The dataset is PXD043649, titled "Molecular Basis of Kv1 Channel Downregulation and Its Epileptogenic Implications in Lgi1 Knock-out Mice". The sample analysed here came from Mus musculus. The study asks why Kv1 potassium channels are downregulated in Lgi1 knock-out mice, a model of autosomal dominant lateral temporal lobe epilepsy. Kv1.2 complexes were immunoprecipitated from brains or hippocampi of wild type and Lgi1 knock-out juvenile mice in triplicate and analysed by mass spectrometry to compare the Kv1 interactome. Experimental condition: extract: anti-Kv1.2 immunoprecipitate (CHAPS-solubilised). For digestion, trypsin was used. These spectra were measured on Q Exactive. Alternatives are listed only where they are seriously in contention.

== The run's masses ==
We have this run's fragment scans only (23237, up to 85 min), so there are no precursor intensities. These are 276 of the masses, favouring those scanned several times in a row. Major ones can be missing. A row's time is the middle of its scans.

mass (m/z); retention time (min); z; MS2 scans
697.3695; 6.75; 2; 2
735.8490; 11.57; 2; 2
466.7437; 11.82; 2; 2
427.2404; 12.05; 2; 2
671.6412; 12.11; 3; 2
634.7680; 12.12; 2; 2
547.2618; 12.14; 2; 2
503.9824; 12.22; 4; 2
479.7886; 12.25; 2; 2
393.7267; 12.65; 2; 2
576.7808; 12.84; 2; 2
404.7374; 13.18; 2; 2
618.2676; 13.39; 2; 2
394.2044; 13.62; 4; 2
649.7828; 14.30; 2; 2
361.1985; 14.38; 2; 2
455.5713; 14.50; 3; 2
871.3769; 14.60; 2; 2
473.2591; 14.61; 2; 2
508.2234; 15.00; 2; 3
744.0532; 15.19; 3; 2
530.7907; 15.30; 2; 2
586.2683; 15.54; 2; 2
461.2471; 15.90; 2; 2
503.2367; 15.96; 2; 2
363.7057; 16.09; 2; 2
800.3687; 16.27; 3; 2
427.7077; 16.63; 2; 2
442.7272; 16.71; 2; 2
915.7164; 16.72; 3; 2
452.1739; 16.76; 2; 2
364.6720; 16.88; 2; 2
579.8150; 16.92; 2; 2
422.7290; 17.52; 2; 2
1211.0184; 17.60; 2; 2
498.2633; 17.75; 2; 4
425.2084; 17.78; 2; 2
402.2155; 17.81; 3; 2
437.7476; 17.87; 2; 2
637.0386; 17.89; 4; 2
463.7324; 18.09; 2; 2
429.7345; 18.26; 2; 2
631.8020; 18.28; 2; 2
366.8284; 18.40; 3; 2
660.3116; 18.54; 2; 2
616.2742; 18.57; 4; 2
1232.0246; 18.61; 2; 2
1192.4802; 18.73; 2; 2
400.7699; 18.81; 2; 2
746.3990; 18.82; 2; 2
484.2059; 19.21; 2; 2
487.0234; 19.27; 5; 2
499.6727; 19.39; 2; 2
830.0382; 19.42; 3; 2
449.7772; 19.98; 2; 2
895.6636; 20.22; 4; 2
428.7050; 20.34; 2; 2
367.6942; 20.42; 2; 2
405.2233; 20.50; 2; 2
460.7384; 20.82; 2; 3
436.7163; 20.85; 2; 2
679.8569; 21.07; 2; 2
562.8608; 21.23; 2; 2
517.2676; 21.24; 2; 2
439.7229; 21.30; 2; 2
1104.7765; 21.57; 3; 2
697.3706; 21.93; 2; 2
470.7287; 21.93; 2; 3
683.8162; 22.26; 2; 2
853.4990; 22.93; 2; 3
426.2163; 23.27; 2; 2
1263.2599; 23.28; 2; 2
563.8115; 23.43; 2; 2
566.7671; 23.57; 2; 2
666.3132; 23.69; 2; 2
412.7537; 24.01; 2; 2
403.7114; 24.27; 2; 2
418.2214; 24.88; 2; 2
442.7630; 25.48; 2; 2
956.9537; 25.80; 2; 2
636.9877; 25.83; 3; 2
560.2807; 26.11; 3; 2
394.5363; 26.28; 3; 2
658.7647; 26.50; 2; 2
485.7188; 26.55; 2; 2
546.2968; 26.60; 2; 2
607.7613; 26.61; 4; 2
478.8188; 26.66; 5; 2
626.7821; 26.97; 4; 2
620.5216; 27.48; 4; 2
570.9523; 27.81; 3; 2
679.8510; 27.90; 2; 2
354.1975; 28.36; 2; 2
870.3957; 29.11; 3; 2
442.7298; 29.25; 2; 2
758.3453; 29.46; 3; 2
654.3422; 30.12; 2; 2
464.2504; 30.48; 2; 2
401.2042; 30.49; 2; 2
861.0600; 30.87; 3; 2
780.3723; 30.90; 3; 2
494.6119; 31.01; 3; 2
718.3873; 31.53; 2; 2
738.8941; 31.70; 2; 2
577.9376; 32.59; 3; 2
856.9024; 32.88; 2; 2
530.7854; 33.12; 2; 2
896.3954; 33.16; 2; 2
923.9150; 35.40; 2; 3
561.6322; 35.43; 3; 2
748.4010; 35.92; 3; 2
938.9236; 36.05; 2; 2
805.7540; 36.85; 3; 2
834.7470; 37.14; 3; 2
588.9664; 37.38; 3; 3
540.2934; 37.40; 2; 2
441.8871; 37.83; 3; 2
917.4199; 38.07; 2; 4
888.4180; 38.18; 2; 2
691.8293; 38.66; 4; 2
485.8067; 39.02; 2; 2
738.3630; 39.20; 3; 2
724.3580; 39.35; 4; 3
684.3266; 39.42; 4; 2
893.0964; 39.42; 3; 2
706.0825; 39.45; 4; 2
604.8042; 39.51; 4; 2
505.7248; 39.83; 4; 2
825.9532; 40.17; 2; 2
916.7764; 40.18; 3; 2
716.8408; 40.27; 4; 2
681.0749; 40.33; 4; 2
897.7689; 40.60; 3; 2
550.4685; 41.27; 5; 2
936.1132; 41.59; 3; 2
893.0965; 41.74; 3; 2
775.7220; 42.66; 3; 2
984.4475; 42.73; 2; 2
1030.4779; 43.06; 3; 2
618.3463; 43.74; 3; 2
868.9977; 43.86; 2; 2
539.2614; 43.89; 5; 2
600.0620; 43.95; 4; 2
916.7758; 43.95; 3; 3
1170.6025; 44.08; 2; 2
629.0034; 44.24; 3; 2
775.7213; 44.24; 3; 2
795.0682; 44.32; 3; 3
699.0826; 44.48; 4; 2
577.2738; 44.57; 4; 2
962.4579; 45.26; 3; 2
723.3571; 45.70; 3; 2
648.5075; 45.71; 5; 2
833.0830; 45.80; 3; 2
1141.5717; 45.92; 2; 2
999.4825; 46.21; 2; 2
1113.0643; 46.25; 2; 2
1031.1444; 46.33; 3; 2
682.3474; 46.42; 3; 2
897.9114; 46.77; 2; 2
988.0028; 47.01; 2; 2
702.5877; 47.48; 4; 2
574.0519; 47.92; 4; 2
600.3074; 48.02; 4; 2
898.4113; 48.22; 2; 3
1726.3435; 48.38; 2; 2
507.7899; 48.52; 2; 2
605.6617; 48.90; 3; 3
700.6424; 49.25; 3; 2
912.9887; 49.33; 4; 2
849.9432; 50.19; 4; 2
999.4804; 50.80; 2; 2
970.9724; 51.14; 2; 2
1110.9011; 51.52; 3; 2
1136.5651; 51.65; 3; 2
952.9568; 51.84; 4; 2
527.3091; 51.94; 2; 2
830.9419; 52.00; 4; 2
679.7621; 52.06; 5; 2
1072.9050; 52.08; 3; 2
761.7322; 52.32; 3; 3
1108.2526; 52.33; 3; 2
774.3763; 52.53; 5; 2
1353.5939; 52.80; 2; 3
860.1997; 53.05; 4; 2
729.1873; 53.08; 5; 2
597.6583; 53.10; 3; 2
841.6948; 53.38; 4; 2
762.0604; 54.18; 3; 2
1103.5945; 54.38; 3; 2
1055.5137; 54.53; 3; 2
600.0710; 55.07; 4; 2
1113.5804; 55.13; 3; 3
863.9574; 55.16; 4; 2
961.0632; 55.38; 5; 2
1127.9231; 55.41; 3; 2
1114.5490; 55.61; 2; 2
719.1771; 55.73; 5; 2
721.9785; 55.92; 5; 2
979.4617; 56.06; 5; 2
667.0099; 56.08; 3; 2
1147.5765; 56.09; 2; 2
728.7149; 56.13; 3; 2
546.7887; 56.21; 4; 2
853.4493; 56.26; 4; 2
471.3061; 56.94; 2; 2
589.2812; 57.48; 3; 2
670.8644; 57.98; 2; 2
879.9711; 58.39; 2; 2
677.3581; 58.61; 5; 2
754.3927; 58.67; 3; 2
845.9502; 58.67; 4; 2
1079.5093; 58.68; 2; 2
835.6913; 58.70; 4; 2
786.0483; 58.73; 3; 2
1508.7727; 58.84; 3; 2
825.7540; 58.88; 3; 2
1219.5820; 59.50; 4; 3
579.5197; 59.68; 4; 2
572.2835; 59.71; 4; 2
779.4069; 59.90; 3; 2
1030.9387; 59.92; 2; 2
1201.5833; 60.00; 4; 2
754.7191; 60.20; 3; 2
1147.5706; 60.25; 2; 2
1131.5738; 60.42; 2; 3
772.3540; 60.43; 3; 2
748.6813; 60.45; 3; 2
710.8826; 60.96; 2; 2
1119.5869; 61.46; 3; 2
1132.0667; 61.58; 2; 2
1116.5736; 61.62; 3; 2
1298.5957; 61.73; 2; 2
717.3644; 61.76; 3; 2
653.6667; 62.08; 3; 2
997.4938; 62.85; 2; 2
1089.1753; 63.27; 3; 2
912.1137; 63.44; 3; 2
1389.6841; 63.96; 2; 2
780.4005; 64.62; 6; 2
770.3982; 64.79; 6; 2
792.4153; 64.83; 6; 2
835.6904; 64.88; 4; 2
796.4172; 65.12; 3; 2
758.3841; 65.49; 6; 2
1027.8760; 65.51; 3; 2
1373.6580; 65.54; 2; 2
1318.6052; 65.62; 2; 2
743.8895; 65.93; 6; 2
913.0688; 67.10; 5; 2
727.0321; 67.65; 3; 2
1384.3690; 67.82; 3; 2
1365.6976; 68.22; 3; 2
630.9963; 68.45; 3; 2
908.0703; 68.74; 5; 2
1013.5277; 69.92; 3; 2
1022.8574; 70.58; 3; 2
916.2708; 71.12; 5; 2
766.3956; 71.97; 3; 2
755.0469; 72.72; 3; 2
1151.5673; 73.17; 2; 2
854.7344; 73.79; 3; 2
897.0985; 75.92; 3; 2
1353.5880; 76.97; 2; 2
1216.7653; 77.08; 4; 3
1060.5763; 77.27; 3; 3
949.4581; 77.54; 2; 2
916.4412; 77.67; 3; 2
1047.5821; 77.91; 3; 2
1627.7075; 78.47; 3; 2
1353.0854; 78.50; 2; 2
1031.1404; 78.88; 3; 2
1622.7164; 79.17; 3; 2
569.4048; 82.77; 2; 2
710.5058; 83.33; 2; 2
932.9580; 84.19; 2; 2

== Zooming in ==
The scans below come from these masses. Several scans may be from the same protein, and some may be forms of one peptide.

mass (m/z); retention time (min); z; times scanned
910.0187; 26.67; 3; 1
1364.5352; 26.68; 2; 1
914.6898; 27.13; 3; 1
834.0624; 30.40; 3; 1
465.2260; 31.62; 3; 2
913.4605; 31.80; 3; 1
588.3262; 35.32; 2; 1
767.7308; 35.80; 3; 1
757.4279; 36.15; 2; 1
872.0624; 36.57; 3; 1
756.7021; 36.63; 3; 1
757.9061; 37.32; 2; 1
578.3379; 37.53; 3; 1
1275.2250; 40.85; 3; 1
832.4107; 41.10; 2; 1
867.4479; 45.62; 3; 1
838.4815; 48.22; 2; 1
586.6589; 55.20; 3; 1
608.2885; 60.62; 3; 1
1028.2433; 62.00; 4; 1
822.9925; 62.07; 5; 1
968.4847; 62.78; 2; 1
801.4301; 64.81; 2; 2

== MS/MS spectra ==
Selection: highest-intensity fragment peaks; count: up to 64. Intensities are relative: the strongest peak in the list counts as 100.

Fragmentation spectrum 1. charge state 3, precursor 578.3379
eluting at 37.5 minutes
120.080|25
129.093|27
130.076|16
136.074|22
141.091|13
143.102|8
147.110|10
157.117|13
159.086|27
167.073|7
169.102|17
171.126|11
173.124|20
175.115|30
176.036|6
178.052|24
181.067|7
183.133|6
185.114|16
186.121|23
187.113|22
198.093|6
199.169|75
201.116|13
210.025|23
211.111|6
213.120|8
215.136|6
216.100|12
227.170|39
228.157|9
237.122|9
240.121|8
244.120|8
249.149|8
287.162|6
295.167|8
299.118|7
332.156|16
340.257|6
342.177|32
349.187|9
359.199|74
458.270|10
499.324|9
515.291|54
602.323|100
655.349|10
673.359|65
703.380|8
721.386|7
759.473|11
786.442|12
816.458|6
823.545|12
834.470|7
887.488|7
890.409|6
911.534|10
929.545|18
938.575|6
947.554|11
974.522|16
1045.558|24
Fragment matches: Y immonium (136.074) | int TL (215.136) | b3 (340.257) | y3-NH3 (342.177) | int YK(+57.02) (349.187) | y3 (359.199) | y4 (458.270) | y5 (515.291) | y6 (602.323) | y7-H2O (655.349) | y7 (673.359) | b6 (759.473) | y8 (786.442) | y9 (887.488) | b8-H2O (929.545) | b8 (947.554) | y10 (974.522) | y11 (1045.558)
Ranking:
1. LLIYK(+57.02)ASTLASGVPSR	moderate

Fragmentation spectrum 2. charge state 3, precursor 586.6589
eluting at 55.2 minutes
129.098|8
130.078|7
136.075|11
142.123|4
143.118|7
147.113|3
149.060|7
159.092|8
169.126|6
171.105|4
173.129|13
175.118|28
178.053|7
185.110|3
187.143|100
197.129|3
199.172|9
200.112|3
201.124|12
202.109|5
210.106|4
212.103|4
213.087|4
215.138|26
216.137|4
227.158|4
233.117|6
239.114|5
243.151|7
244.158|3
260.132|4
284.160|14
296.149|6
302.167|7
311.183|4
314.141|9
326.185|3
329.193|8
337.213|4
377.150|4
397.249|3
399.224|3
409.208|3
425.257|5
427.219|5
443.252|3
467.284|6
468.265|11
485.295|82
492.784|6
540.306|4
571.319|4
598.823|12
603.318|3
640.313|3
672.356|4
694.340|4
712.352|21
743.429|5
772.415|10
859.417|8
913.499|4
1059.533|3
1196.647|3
Fragment matches: int LS-CO (173.129) | y1 (175.118) | a2 (187.143) | b2-H2O (197.129) | int LS (201.124) | int PD (213.087) | b2 (215.138) | y4^2 (243.151) | b3-H2O (284.160) | b3 (302.167) | int PGR (311.183) | b4-H2O (397.249) | int LLGD (399.224) | int PDTL (427.219) | int DTLL (443.252) | y4-H2O (467.284) | y4-NH3 (468.265) | y4 (485.295) | y9^2 (492.784) | int PDTLL (540.306) | y11^2 (598.823) | y6-NH3 (640.313) | y12^2 (672.356) | y14^2 (772.415) | y11 (1196.647)
Ranking:
1. TLSLFPDTLLGDPGRR	high
Source protein: Potassium voltage-gated channel subfamily A member 6 (Kcna6, Q61923)

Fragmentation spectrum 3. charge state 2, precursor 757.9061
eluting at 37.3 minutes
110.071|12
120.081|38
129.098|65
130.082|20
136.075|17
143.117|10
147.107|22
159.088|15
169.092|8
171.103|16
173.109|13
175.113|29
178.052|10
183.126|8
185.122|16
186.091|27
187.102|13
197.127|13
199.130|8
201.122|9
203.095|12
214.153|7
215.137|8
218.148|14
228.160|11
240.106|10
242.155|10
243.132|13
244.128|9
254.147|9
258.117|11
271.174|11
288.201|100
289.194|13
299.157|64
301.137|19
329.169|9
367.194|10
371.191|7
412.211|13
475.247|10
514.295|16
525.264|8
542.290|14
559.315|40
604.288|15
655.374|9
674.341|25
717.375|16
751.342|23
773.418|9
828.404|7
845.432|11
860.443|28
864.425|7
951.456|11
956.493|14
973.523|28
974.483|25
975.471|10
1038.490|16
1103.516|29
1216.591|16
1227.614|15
Fragment matches: y2-NH3 (271.174) | y2 (288.201) | int VN(+0.98)GV (371.191) | a5 (514.295) | b5-NH3 (525.264) | b5 (542.290) | y5 (559.315) | b6 (655.374) | y6 (674.341) | y8 (860.443) | b9 (956.493) | y9 (973.523) | b12 (1227.614)
Ranking:
1. KGDQILSVN(+0.98)GVDLR	high
Source protein: Disks large homolog 4 (Dlg4, Q62108)

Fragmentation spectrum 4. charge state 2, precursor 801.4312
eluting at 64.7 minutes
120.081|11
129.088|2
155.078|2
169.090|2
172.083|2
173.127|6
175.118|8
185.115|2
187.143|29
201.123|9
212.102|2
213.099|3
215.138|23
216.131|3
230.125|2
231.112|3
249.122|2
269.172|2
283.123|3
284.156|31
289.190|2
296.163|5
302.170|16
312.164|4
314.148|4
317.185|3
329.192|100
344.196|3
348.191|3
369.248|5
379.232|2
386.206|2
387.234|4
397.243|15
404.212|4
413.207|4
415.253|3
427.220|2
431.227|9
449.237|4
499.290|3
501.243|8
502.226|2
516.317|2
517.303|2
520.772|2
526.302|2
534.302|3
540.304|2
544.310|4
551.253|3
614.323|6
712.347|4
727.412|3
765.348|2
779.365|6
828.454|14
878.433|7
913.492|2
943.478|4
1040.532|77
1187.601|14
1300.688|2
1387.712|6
Compared with scan 2, the neutral mass is about 156.11 Da lighter. Shared peaks include scan 2's b2, b3 and y1. Shifted by that mass, divided by the ion's charge: that scan's y4 to 329.192 (y3 here), y11 to 1040.532 (y10 here), y11^2 to 520.772 (y10^2 here).
Fragment matches: F immonium (120.081) | int LS-CO (173.127) | y1 (175.118) | a2 (187.143) | int LS (201.123) | b2 (215.138) | b3-H2O (284.156) | b3 (302.170) | y3-NH3 (312.164) | y3 (329.192) | int SLF (348.191) | b4-H2O (397.243) | b4 (415.253) | int PDTL (427.220) | y5 (501.243) | y10^2 (520.772) | int PDTLL (540.304) | b5-H2O (544.310) | y6 (614.323) | y7 (727.412) | y8 (828.454) | y9 (943.478) | y10 (1040.532) | y11 (1187.601) | y12 (1300.688) | y13 (1387.712)
Ranking:
1. TLSLFPDTLLGDPGR	very high
Source protein: Potassium voltage-gated channel subfamily A member 6 (Kcna6, Q61923)

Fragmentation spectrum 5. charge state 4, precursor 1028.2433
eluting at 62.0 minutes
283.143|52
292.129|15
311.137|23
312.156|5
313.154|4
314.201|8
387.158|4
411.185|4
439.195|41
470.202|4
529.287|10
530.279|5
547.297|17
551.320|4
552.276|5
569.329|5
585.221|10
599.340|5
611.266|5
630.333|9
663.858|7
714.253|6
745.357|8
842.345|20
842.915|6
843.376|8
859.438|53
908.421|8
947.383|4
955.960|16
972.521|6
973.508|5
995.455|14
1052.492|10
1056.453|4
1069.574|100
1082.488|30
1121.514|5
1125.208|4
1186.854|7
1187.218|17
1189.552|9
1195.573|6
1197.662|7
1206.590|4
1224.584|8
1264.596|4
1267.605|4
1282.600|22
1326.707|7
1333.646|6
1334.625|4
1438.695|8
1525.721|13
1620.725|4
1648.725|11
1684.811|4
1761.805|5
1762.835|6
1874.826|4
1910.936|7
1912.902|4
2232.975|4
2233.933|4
Fragment matches: a2 (283.143) | int YQ (292.129) | b2 (311.137) | b3 (439.195) | y4-H2O (529.287) | y4 (547.297) | b4 (552.276) | y10^2 (599.340) | y11^2 (663.858) | y6-NH3 (745.357) | y15^2 (842.915) | y7 (859.438) | y17^2 (955.960) | y8 (972.521) | y9 (1069.574) | y10 (1197.662) | y33^3 (1224.584) | y11 (1326.707) | y15 (1684.811)
Ranking:
1. FYQLGEEALAAFREDEGC(+57.02)LPEGGEDEKPLPSQPFQR	high
Source protein: Potassium voltage-gated channel subfamily A member 6 (Kcna6, Q61923)

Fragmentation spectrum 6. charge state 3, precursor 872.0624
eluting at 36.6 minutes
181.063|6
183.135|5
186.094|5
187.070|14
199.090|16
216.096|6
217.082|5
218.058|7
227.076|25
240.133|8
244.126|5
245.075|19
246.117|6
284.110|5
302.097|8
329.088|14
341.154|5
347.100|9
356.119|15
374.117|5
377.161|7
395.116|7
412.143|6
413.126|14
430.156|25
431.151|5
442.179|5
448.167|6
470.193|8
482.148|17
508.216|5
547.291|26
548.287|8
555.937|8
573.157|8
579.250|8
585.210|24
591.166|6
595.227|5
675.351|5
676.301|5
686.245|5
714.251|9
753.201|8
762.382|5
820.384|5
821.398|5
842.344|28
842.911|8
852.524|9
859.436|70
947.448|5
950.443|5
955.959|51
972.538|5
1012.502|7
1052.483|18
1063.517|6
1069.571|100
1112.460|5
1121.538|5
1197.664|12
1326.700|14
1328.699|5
Relative to scan 5, this peptide measures about 1495.78 Da lighter. The peaks in common include scan 5's y4, y7, y9, y10, y11, y15^2 and y17^2.
Fragment matches: int EG (187.070) | int SQ (216.096) | a2 (217.082) | int GC(+57.02) (218.058) | b2 (245.075) | int DEG (302.097) | int EGC(+57.02)-H2O (329.088) | int EGC(+57.02) (347.100) | b3 (374.117) | b4-H2O (413.126) | y4 (547.291) | b5-H2O (573.157) | int PEGGED (585.210) | b5 (591.166) | y5 (675.351) | b6-H2O (686.245) | y6 (762.382) | y15^2 (842.911) | y7 (859.436) | y17-NH3^2 (947.448) | y17^2 (955.959) | y18^2 (1012.502) | y9 (1069.571) | y10 (1197.664) | y11 (1326.700)
Ranking:
1. EDEGC(+57.02)LPEGGEDEKPLPSQPFQR	very high
Source protein: Potassium voltage-gated channel subfamily A member 6 (Kcna6, Q61923)

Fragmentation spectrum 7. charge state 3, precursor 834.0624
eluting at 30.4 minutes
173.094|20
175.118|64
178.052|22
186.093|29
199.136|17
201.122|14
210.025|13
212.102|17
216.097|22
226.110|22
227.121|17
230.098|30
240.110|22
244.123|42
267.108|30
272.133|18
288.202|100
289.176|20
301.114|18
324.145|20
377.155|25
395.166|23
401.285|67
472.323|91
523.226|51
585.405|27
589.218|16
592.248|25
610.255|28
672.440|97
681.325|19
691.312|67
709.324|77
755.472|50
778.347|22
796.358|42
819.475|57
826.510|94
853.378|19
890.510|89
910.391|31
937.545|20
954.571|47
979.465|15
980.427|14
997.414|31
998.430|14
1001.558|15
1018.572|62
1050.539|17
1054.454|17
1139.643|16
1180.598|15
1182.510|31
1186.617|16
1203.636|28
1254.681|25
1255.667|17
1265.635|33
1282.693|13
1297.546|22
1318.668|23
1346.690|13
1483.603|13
Fragment matches: y1 (175.118) | int SL (201.122) | int QS (216.097) | b2 (267.108) | y2 (288.202) | int GQN(+0.98) (301.114) | b3-H2O (377.155) | b3 (395.166) | y3 (401.285) | y4 (472.323) | b4 (523.226) | y5 (585.405) | b5-H2O (592.248) | b5 (610.255) | y6 (672.440) | a6 (681.325) | b6-H2O (691.312) | b6 (709.324) | y7-CH4SO (755.472) | b7-H2O (778.347) | b7 (796.358) | y7 (819.475) | y8-CH4SO (826.510) | b8 (853.378) | y8 (890.510) | b9 (910.391) | y9-CH4SO (954.571) | y9 (1018.572) | b11 (1054.454) | y11-CH4SO (1139.643) | b12 (1182.510) | y11-NH3 (1186.617) | y11 (1203.636) | y12-CH4SO (1254.681) | b13 (1297.546) | y12 (1318.668)
Ranking:
1. HEQQSVSGGSGQN(+0.98)GQQAM(+15.99)SLAILR	very high
Source protein: Potassium voltage-gated channel subfamily A member 6 (Kcna6, Q61923)

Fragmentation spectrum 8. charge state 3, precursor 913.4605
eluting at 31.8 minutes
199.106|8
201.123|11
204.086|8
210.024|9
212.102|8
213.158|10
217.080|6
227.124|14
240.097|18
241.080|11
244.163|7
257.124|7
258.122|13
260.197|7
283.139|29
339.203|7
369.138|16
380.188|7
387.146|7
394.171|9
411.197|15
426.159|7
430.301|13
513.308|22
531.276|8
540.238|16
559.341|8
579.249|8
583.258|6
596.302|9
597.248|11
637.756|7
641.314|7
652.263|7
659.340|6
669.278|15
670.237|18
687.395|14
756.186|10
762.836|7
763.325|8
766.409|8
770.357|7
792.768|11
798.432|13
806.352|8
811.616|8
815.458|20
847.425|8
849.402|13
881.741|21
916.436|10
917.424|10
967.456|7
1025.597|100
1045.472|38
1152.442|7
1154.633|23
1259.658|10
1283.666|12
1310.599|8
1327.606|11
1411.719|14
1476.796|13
Fragment matches: b2-NH3 (199.106) | int TV (201.123) | int DT (217.080) | int QQ (257.124) | y2 (260.197) | int PGQ (283.139) | int PIQ (339.203) | int QEE-H2O (369.138) | int QEE (387.146) | int PGQQ (411.197) | y4 (430.301) | y9^2 (513.308) | b5 (531.276) | int PGQQE (540.238) | y5 (559.341) | int PIQQE (596.302) | b6-H2O (641.314) | b6 (659.340) | int PGQQEE (669.278) | y6 (687.395) | b7-NH3 (770.357) | y7-NH3 (798.432) | y7 (815.458) | y15^2 (847.425) | b8 (916.436) | y17-H2O^2 (967.456) | y9 (1025.597) | b9 (1045.472) | y10 (1154.633) | y11 (1283.666) | b12-NH3 (1310.599) | b12 (1327.606) | y12 (1411.719)
Ranking:
1. SKDTVQQEEPGQQEEPIQQEGLIK	very high
Source protein: Zinc finger and SCAN domain containing 18 (Zscan18, E9PUD6)

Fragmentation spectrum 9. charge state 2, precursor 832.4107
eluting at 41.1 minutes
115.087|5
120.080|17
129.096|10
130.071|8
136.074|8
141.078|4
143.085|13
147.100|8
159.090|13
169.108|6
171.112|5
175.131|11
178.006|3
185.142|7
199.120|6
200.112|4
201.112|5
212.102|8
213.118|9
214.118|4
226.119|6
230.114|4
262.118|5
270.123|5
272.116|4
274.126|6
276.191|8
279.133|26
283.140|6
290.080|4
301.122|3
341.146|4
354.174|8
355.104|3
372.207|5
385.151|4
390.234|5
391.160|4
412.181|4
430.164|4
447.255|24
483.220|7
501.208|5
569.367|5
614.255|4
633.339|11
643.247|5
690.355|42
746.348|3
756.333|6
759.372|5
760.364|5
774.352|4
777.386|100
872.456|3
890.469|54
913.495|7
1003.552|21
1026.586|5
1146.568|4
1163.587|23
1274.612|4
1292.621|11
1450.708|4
Fragment matches: no assignments
Ranking: unknown

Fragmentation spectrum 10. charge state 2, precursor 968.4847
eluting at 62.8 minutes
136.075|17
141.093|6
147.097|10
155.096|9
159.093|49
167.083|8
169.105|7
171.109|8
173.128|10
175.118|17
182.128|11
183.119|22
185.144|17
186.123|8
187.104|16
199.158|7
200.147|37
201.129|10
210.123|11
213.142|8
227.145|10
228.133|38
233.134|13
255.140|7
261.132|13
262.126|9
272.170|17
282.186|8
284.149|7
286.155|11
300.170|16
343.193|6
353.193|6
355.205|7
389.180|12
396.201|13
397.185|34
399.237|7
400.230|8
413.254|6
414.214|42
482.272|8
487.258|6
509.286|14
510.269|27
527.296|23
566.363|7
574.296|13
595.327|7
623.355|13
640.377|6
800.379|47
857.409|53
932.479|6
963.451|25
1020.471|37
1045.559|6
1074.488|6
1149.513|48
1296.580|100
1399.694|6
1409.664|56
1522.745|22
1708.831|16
Fragment matches: Y immonium (136.075) | W immonium (159.093) | y1 (175.118) | b2-H2O (210.123) | b2 (228.133) | int VW (286.155) | int WL (300.170) | b3-H2O (396.201) | b3-NH3 (397.185) | int VWL (399.237) | y4 (400.230) | int WLL (413.254) | b3 (414.214) | y5 (487.258) | b4-H2O (509.286) | b4-NH3 (510.269) | b4 (527.296) | y6 (574.296) | b5-NH3 (623.355) | b5 (640.377) | y8 (857.409) | y9 (1020.471) | y10 (1149.513) | y11 (1296.580) | y12 (1409.664) | y13 (1522.745) | y14 (1708.831)
Ranking:
1. QVWLLFEYPE(+57.02)SSGPAR	moderate
2. QVWLLFE(+57.02)YPESSGPAR	very low
These differ only in where the modification sits.
Source protein: Potassium voltage-gated channel subfamily A member 6 (Kcna6, Q61923) (or a close relative), if the peptide is right

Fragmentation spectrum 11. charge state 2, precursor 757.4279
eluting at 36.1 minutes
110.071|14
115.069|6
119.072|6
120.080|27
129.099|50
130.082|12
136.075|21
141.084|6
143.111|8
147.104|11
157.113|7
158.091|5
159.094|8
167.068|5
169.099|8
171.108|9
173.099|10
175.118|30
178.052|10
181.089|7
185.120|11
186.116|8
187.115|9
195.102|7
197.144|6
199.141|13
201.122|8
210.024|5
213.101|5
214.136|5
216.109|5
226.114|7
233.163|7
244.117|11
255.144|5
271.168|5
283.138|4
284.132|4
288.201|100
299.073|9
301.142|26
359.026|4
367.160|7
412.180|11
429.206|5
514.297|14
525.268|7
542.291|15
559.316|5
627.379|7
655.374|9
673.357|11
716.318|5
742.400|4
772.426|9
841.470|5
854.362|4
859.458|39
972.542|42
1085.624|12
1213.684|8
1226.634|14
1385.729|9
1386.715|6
Compared with scan 3, the neutral mass is about 0.96 Da lighter. Recurring here: that scan's b5, b6, y2 and y5. Shifted by that mass: that scan's b12 to 1226.634.
Fragment matches: y1-NH3 (158.091) | y1 (175.118) | int LS (201.122) | b3-H2O (283.138) | y2 (288.201) | b4-NH3 (412.180) | b4 (429.206) | a5 (514.297) | b5-NH3 (525.268) | b5 (542.291) | y5 (559.316) | a6 (627.379) | b6 (655.374) | y6 (673.357) | b7 (742.400) | y7 (772.426) | b8 (841.470) | y8 (859.458) | y9 (972.542) | y10 (1085.624) | y11 (1213.684) | b12 (1226.634) | y13 (1385.729)
Ranking:
1. KGDQILSVNGVDLR	high
Source protein: Disks large homolog 4 (Dlg4, Q62108)

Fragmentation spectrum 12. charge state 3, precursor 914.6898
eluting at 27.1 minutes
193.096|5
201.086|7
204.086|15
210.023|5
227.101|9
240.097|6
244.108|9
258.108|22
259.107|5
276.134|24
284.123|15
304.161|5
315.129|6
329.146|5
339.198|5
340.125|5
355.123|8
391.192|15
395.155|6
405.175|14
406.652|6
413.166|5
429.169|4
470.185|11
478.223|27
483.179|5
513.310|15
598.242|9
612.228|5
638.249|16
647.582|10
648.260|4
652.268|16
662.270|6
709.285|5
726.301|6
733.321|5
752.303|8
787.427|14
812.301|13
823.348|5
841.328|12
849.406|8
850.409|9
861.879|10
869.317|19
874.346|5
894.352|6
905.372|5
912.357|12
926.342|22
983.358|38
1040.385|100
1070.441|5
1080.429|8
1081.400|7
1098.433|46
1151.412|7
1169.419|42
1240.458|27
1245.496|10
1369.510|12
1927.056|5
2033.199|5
Fragment matches: int EA (201.086) | int PE (227.101) | int EQ-H2O (240.097) | int EQ (258.108) | int FQ (276.134) | b3 (284.123) | y2 (304.161) | int GEQ (315.129) | int QEA (329.146) | y3 (391.192) | int EFQ (405.175) | y6^2 (406.652) | int PEGE (413.166) | b5 (470.185) | y4 (478.223) | y9-H2O^2 (483.179) | b6 (598.242) | y12-NH3^2 (612.228) | y5 (652.268) | b7-NH3 (709.285) | b7 (726.301) | y6 (812.301) | b8 (841.328) | y7 (869.317) | b9-H2O (894.352) | b9 (912.357) | y8 (926.342) | y9 (983.358) | y10 (1040.385) | b11-H2O (1080.429) | b11-NH3 (1081.400) | b11 (1098.433) | y11-H2O (1151.412) | y11 (1169.419) | y12 (1240.458) | b12 (1245.496) | y13 (1369.510)
Ranking:
1. GPEGEQQDAGEFQEAEGGGGC(+57.02)C(+71.04)SSER	high
Source protein: Potassium voltage-gated channel subfamily A member 6 (Kcna6, Q61923)

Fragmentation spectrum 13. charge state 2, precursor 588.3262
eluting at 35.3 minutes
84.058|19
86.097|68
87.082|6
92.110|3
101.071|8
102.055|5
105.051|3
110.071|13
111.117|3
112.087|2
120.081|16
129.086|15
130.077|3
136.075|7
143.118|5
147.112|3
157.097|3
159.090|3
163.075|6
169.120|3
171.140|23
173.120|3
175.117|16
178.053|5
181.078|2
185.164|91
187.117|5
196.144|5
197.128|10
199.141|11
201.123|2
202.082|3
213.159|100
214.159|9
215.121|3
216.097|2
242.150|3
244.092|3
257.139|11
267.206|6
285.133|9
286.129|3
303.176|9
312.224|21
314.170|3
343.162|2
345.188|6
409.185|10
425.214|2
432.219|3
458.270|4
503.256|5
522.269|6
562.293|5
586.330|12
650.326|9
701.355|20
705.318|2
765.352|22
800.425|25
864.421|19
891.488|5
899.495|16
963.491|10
Fragment matches: L/I immonium (86.097) | Q immonium (101.071) | R-NH3 immonium (112.087) | y1 (175.117) | a2 (185.164) | int LS (201.123) | b2 (213.159) | int DQ-CO (216.097) | int QL (242.150) | int DQ (244.092) | b3 (312.224) | int VVD (314.170) | int VDQ (343.162) | y3-CH4SO (345.188) | y3 (409.185) | y4-CH4SO (458.270) | y4 (522.269) | y5-CH4SO (586.330) | y5 (650.326) | y6-CH4SO (701.355) | y6 (765.352) | y7-CH4SO (800.425) | y7 (864.421) | y8-CH4SO (899.495) | y8 (963.491)
Ranking:
1. VLVVDQLSM(+15.99)R	very high
Source protein: Syntaxin-binding protein 1 (Stxbp1, O08599)

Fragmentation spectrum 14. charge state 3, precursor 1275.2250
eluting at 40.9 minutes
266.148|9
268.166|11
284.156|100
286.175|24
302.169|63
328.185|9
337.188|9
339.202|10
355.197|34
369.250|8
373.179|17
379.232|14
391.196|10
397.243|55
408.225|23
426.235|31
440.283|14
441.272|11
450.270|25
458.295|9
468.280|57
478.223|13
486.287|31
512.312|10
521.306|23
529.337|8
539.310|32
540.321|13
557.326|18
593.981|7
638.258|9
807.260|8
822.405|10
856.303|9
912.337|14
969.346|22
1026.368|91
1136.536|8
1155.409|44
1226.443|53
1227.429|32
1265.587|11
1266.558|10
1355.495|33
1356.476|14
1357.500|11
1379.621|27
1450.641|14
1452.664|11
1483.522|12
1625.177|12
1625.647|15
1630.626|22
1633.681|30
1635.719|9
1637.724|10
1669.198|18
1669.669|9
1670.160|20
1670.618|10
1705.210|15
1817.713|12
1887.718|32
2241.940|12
Fragment matches: int TLA-H2O (268.166) | b3-H2O (284.156) | int TLA (286.175) | b3 (302.169) | y3-H2O (373.179) | y3 (391.196) | b4-H2O (397.243) | a5 (458.295) | b5-H2O (468.280) | y4 (478.223) | b5 (486.287) | b6-H2O (539.310) | b6 (557.326) | y5 (638.258) | y8 (912.337) | y9 (969.346) | y10 (1026.368) | y11 (1155.409) | y12 (1226.443) | y13 (1355.495) | y31-NH3^2 (1625.177) | y15 (1630.626) | y31^2 (1633.681) | y32^2 (1669.198) | y18 (1887.718)
Ranking:
1. SLTLAAPGEVRGPEGEQQDAGEFQEAEGGGGC(+57.02)C(+57.02)SSER at M+1	moderate
Source protein: Potassium voltage-gated channel subfamily A member 6 (Kcna6, Q61923), if the peptide is right

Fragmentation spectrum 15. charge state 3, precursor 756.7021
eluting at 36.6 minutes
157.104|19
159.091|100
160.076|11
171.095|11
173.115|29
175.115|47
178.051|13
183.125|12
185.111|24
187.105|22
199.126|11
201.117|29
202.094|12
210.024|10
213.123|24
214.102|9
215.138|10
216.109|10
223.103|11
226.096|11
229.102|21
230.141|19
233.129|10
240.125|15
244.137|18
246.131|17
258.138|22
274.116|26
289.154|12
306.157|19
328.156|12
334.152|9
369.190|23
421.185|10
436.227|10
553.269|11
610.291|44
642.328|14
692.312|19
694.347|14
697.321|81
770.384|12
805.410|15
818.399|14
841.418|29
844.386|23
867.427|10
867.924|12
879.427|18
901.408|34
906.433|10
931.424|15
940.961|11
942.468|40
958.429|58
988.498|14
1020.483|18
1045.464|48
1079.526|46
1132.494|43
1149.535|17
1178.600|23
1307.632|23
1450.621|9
Fragment matches: W immonium (159.091) | y1 (175.115) | b3-H2O (369.190) | int SWF (421.185) | y5 (642.328) | y6 (770.384) | y14^2 (818.399) | y7 (841.418) | b7-H2O (844.386) | y15^2 (867.924) | y8 (942.468) | y9 (1079.526) | y10 (1178.600) | y11 (1307.632)
Ranking:
1. ISWFVN(+0.98)NVEVHTAQTQTHR	very low
2. ISWFVNNVEVHTAQTQTHR at M+1	very low
3. ISWFVNN(+0.98)VEVHTAQTQTHR	very low
Source protein: Ighg protein (Ighg, Q8R3H6) (or a close relative)

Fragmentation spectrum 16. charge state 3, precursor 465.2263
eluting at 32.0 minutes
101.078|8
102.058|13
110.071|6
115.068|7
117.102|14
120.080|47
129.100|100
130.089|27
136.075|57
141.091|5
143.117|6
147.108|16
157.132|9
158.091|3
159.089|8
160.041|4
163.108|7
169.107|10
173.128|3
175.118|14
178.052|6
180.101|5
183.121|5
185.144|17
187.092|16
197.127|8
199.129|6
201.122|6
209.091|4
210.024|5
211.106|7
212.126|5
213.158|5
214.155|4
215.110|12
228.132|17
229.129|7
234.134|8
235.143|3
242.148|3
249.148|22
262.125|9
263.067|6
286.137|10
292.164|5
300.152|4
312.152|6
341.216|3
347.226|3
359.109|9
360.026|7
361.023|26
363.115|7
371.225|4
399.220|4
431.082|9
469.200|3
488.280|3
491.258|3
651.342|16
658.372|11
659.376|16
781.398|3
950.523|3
Fragment matches: y1-NH3 (158.091) | y1 (175.118)
Ranking:
1. GSSGGAKASESDALR at M+1	low
Source protein: Eukaryotic translation initiation factor 4 gamma 3 (Eif4g3, Q80XI3), if the peptide is right

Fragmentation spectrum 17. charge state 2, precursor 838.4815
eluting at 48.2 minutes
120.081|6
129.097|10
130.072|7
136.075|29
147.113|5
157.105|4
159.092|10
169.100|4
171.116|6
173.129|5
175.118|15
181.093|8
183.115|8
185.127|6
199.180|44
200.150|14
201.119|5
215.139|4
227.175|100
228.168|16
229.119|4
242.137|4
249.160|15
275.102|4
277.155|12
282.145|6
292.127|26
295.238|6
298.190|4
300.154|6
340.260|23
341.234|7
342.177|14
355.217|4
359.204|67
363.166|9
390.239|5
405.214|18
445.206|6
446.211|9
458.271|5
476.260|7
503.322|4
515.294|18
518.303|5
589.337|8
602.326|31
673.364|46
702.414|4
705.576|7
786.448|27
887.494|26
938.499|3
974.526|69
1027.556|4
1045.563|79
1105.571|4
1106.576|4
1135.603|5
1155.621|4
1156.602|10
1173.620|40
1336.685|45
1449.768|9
Fragment matches: Y immonium (136.075) | y1 (175.118) | int LA (185.127) | a2 (199.180) | int TL (215.139) | b2 (227.175) | int IY-CO (249.160) | int IY (277.155) | b3 (340.260) | y3-NH3 (342.177) | y3 (359.204) | int LIY (390.239) | y4 (458.271) | b4 (503.322) | y5 (515.294) | y6 (602.326) | y7 (673.364) | y8 (786.448) | y9 (887.494) | y10 (974.526) | y11-H2O (1027.556) | y11 (1045.563)
Ranking:
1. LLIYKASTLASGVPSR	high

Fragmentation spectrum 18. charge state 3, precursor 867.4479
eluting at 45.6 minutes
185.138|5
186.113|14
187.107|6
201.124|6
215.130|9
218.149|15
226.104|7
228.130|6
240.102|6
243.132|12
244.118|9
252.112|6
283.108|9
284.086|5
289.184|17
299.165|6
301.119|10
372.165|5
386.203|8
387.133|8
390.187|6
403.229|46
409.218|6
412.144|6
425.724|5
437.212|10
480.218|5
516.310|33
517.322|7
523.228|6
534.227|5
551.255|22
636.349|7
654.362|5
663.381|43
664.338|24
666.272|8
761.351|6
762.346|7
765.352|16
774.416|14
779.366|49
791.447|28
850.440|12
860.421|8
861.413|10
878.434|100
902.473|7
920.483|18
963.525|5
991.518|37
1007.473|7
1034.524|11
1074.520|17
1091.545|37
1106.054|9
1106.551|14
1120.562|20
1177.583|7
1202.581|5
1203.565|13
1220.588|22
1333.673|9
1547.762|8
Fragment matches: y3-NH3^2 (187.107) | b8^2 (425.724) | b8 (850.440) | b9 (963.525) | b21^2 (1106.054) | b21^2+i (1106.551) | y11 (1120.562)
Ranking:
1. AQ(+0.98)YKSLTGIEYKPVSATGAEDKDK	very low
2. HGFITFRC(+57.02)SEHAALSVRNGATLR	very low
Different peptides fit this precursor.
Source protein: Bifunctional glutamate/proline--tRNA ligase (Eprs1, Q8CGC7), if the peptide is right

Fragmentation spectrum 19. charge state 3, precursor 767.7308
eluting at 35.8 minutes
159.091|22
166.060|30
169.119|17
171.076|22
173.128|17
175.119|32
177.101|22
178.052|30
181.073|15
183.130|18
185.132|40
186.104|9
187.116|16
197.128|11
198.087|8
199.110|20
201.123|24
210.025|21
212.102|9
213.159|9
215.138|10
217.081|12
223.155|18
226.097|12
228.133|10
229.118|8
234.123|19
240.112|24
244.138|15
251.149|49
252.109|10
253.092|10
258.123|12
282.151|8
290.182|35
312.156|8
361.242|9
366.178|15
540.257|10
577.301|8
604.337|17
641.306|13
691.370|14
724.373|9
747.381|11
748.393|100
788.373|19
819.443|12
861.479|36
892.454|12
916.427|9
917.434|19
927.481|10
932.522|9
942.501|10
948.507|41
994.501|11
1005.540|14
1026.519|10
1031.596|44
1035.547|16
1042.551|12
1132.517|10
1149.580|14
Fragment matches: y1 (175.119) | a2 (223.155) | b2 (251.149) | b3 (366.178) | y6 (604.337) | y7 (691.370) | b6-NH3 (747.381) | y8 (748.393) | y9 (861.479) | b7 (892.454) | y10 (948.507) | b8 (1005.540) | y11 (1035.547) | y12 (1149.580)
Ranking:
1. IHDLREQLM(+15.99)NSSLGSGTASLR	very high
Source protein: Disks large homolog 4 (Dlg4, Q62108)

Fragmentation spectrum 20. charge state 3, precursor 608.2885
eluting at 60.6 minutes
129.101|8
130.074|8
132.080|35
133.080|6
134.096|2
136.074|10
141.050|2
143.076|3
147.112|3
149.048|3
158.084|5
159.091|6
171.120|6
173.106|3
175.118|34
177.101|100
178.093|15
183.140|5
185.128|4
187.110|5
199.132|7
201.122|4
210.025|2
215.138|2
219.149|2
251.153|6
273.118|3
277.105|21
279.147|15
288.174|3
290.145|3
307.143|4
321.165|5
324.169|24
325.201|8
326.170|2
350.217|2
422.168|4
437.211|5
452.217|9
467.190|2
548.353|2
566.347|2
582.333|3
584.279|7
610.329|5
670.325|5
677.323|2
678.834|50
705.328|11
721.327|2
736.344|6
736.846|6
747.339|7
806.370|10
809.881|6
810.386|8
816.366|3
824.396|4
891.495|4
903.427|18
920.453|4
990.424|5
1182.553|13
Fragment matches: Y immonium (136.074) | y1 (175.118) | a1 (177.101) | y2-NH3 (273.118) | y2 (290.145) | a2 (324.169) | int DPL (326.170) | y3 (437.211) | b3 (467.190) | y4 (584.279) | int PLRNE (610.329) | y10-NH3^2 (670.325) | b5 (677.323) | y10^2 (678.834) | y11^2 (736.344) | y11^2+i (736.846) | y5 (747.339) | y12^2 (809.881) | y12^2+i (810.386) | y7 (990.424)
Ranking:
1. (+57.02)-FFDPLRNEYFFDR	high
Source protein: Potassium voltage-gated channel subfamily A member 6 (Kcna6, Q61923)

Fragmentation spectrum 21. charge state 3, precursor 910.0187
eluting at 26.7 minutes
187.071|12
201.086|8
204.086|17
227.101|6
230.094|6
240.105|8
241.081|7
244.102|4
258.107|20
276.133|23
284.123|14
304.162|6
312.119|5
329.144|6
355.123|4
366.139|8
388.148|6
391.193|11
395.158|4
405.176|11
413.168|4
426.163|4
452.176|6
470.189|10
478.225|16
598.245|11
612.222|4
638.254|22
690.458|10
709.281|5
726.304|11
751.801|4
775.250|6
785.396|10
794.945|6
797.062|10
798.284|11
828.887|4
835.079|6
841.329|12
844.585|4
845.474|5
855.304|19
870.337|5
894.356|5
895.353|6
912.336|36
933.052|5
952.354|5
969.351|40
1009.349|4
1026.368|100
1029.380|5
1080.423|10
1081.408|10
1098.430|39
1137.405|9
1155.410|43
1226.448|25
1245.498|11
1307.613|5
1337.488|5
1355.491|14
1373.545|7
Compared with scan 12, the neutral mass is about 14.01 Da lighter. The peaks in common include scan 12's b6, b7, b8, b11, b12, y2, y3 and y4. Shifted by that mass: scan 12's y5 to 638.254, y6 to 798.284, y7 to 855.304, y8 to 912.336, y9 to 969.351.
Fragment matches: int EG (187.071) | int EA (201.086) | int PE (227.101) | int EQ (258.107) | int FQ (276.133) | b3 (284.123) | y2 (304.162) | int QEA (329.144) | y3 (391.193) | int EFQ (405.176) | int PEGE (413.168) | b5-H2O (452.176) | b5 (470.189) | y4 (478.225) | b6 (598.245) | y5 (638.254) | b7-NH3 (709.281) | b7 (726.304) | y6 (798.284) | b8 (841.329) | y7 (855.304) | b9-H2O (894.356) | b9-H2O+i (895.353) | y8 (912.336) | b10-NH3 (952.354) | y9 (969.351) | y10-NH3 (1009.349) | y10 (1026.368) | b11-H2O (1080.423) | b11-NH3 (1081.408) | b11 (1098.430) | y11-H2O (1137.405) | y11 (1155.410) | y12 (1226.448) | b12 (1245.498) | y13-H2O (1337.488) | y13 (1355.491) | b13 (1373.545)
Ranking:
1. GPEGEQQDAGEFQEAEGGGGC(+57.02)C(+57.02)SSER	very high
Source protein: Potassium voltage-gated channel subfamily A member 6 (Kcna6, Q61923)

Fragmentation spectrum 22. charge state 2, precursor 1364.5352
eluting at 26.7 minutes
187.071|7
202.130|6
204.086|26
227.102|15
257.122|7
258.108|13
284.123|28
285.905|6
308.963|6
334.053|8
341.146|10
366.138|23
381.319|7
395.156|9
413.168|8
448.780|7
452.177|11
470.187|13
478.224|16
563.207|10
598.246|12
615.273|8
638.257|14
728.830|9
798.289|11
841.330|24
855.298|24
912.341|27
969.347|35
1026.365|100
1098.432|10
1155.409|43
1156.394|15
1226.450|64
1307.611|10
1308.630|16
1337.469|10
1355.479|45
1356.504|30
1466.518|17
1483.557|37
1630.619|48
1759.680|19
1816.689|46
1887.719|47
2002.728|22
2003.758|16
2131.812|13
Same neutral mass as scan 21, in a different charge state and at about the same time. Shared peaks include that scan's y6, y7, y8, y9, y10, y11, y12 and y13.
Fragment matches: int EG (187.071) | int PE (227.102) | int QQ (257.122) | int EQ (258.108) | b3 (284.123) | b4 (341.146) | int PEGE (413.168) | b5-H2O (452.177) | b5 (470.187) | y4 (478.224) | b6 (598.246) | y5 (638.257) | y6 (798.289) | b8 (841.330) | y7 (855.298) | y8 (912.341) | y9 (969.347) | y10 (1026.365) | b11 (1098.432) | y11 (1155.409) | y12 (1226.450) | y13-H2O (1337.469) | y13 (1355.479) | y14-NH3 (1466.518) | y14 (1483.557) | y15 (1630.619) | b17 (1759.680) | b18 (1816.689) | y18 (1887.719) | y19 (2002.728)
Ranking:
1. GPEGEQQDAGEFQEAEGGGGC(+57.02)C(+57.02)SSER	very high
Source protein: Potassium voltage-gated channel subfamily A member 6 (Kcna6, Q61923)

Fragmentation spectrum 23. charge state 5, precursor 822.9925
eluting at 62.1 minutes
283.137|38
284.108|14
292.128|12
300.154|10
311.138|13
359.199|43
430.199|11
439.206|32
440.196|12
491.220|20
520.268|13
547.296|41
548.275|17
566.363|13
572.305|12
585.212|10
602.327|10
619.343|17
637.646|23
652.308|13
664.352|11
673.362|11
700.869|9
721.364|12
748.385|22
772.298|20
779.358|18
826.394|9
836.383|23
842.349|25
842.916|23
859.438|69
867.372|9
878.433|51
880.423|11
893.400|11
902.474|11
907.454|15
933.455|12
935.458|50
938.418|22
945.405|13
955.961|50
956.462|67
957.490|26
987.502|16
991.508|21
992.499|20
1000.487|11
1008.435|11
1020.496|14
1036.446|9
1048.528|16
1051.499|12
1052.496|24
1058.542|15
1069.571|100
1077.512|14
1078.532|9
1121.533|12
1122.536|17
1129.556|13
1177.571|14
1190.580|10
Fragment matches: int LGE (300.154) | b2 (311.138) | b3 (439.206) | y4 (547.296) | int PEGGED (585.212) | y17^3 (637.646) | y12^2 (721.364) | y15^2 (842.916) | y7 (859.438) | b7 (867.372) | y16^2 (907.454) | b8 (938.418) | y17^2 (955.961) | y17^2+i (956.462) | y27^3 (1020.496) | b9 (1051.499) | b9+i (1052.496) | y9 (1069.571) | b10 (1122.536)
Ranking:
1. FYQLGEEALAAFREDEGC(+57.02)LPEGGEDEKPLPSQPFQR at M+1	high
Source protein: Potassium voltage-gated channel subfamily A member 6 (Kcna6, Q61923)

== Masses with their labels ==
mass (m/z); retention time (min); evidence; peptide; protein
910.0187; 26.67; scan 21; GPEGEQQDAGEFQEAEGGGGC(+57.02)C(+57.02)SSER; Kcna6
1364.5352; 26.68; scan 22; GPEGEQQDAGEFQEAEGGGGC(+57.02)C(+57.02)SSER; Kcna6
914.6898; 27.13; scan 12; GPEGEQQDAGEFQEAEGGGGC(+57.02)C(+71.04)SSER; Kcna6
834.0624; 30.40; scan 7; HEQQSVSGGSGQN(+0.98)GQQAM(+15.99)SLAILR; Kcna6
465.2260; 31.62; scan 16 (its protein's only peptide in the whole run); GSSGGAKASESDALR at M+1 (only a guess); Eif4g3, if the peptide is right (rests on one peptide)
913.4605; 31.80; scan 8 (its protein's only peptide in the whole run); SKDTVQQEEPGQQEEPIQQEGLIK; Zscan18 (rests on one peptide)
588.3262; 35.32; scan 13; VLVVDQLSM(+15.99)R; Stxbp1
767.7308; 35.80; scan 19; IHDLREQLM(+15.99)NSSLGSGTASLR; Dlg4
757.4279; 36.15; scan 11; KGDQILSVNGVDLR; Dlg4
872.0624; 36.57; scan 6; EDEGC(+57.02)LPEGGEDEKPLPSQPFQR; Kcna6
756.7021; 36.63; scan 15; ISWFVN(+0.98)NVEVHTAQTQTHR (modification uncertain); Ighg (or a close relative)
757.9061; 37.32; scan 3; KGDQILSVN(+0.98)GVDLR; Dlg4
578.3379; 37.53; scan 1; LLIYK(+57.02)ASTLASGVPSR (uncertain); -
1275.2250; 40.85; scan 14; SLTLAAPGEVRGPEGEQQDAGEFQEAEGGGGC(+57.02)C(+57.02)SSER at M+1 (uncertain); Kcna6, if the peptide is right
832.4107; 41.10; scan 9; not assigned; -
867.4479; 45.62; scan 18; AQ(+0.98)YKSLTGIEYKPVSATGAEDKDK (only a guess); Eprs1, if the peptide is right
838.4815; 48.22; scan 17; LLIYKASTLASGVPSR; -
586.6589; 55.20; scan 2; TLSLFPDTLLGDPGRR; Kcna6
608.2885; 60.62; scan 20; (+57.02)-FFDPLRNEYFFDR; Kcna6
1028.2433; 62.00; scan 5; FYQLGEEALAAFREDEGC(+57.02)LPEGGEDEKPLPSQPFQR; Kcna6
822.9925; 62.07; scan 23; FYQLGEEALAAFREDEGC(+57.02)LPEGGEDEKPLPSQPFQR at M+1; Kcna6
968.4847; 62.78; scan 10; QVWLLFEYPE(+57.02)SSGPAR (uncertain); Kcna6 (or a close relative), if the peptide is right
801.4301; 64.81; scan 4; TLSLFPDTLLGDPGR; Kcna6

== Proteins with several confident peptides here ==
- Scans 2, 4, 5, 6, 7, 12, 20, 21, 22 and 23: 7 peptides of Potassium voltage-gated channel subfamily A member 6 (Kcna6, Q61923). These scans cover residues 17-42, 58-73, 76-88, 123-158 and 319-342 of its 529 residues. Scans 10 and 14 may belong here too.
- Scans 3, 11 and 19: 2 peptides of Disks large homolog 4 (Dlg4, Q62108). These scans cover residues 355-368 and 404-424 of its 724 residues.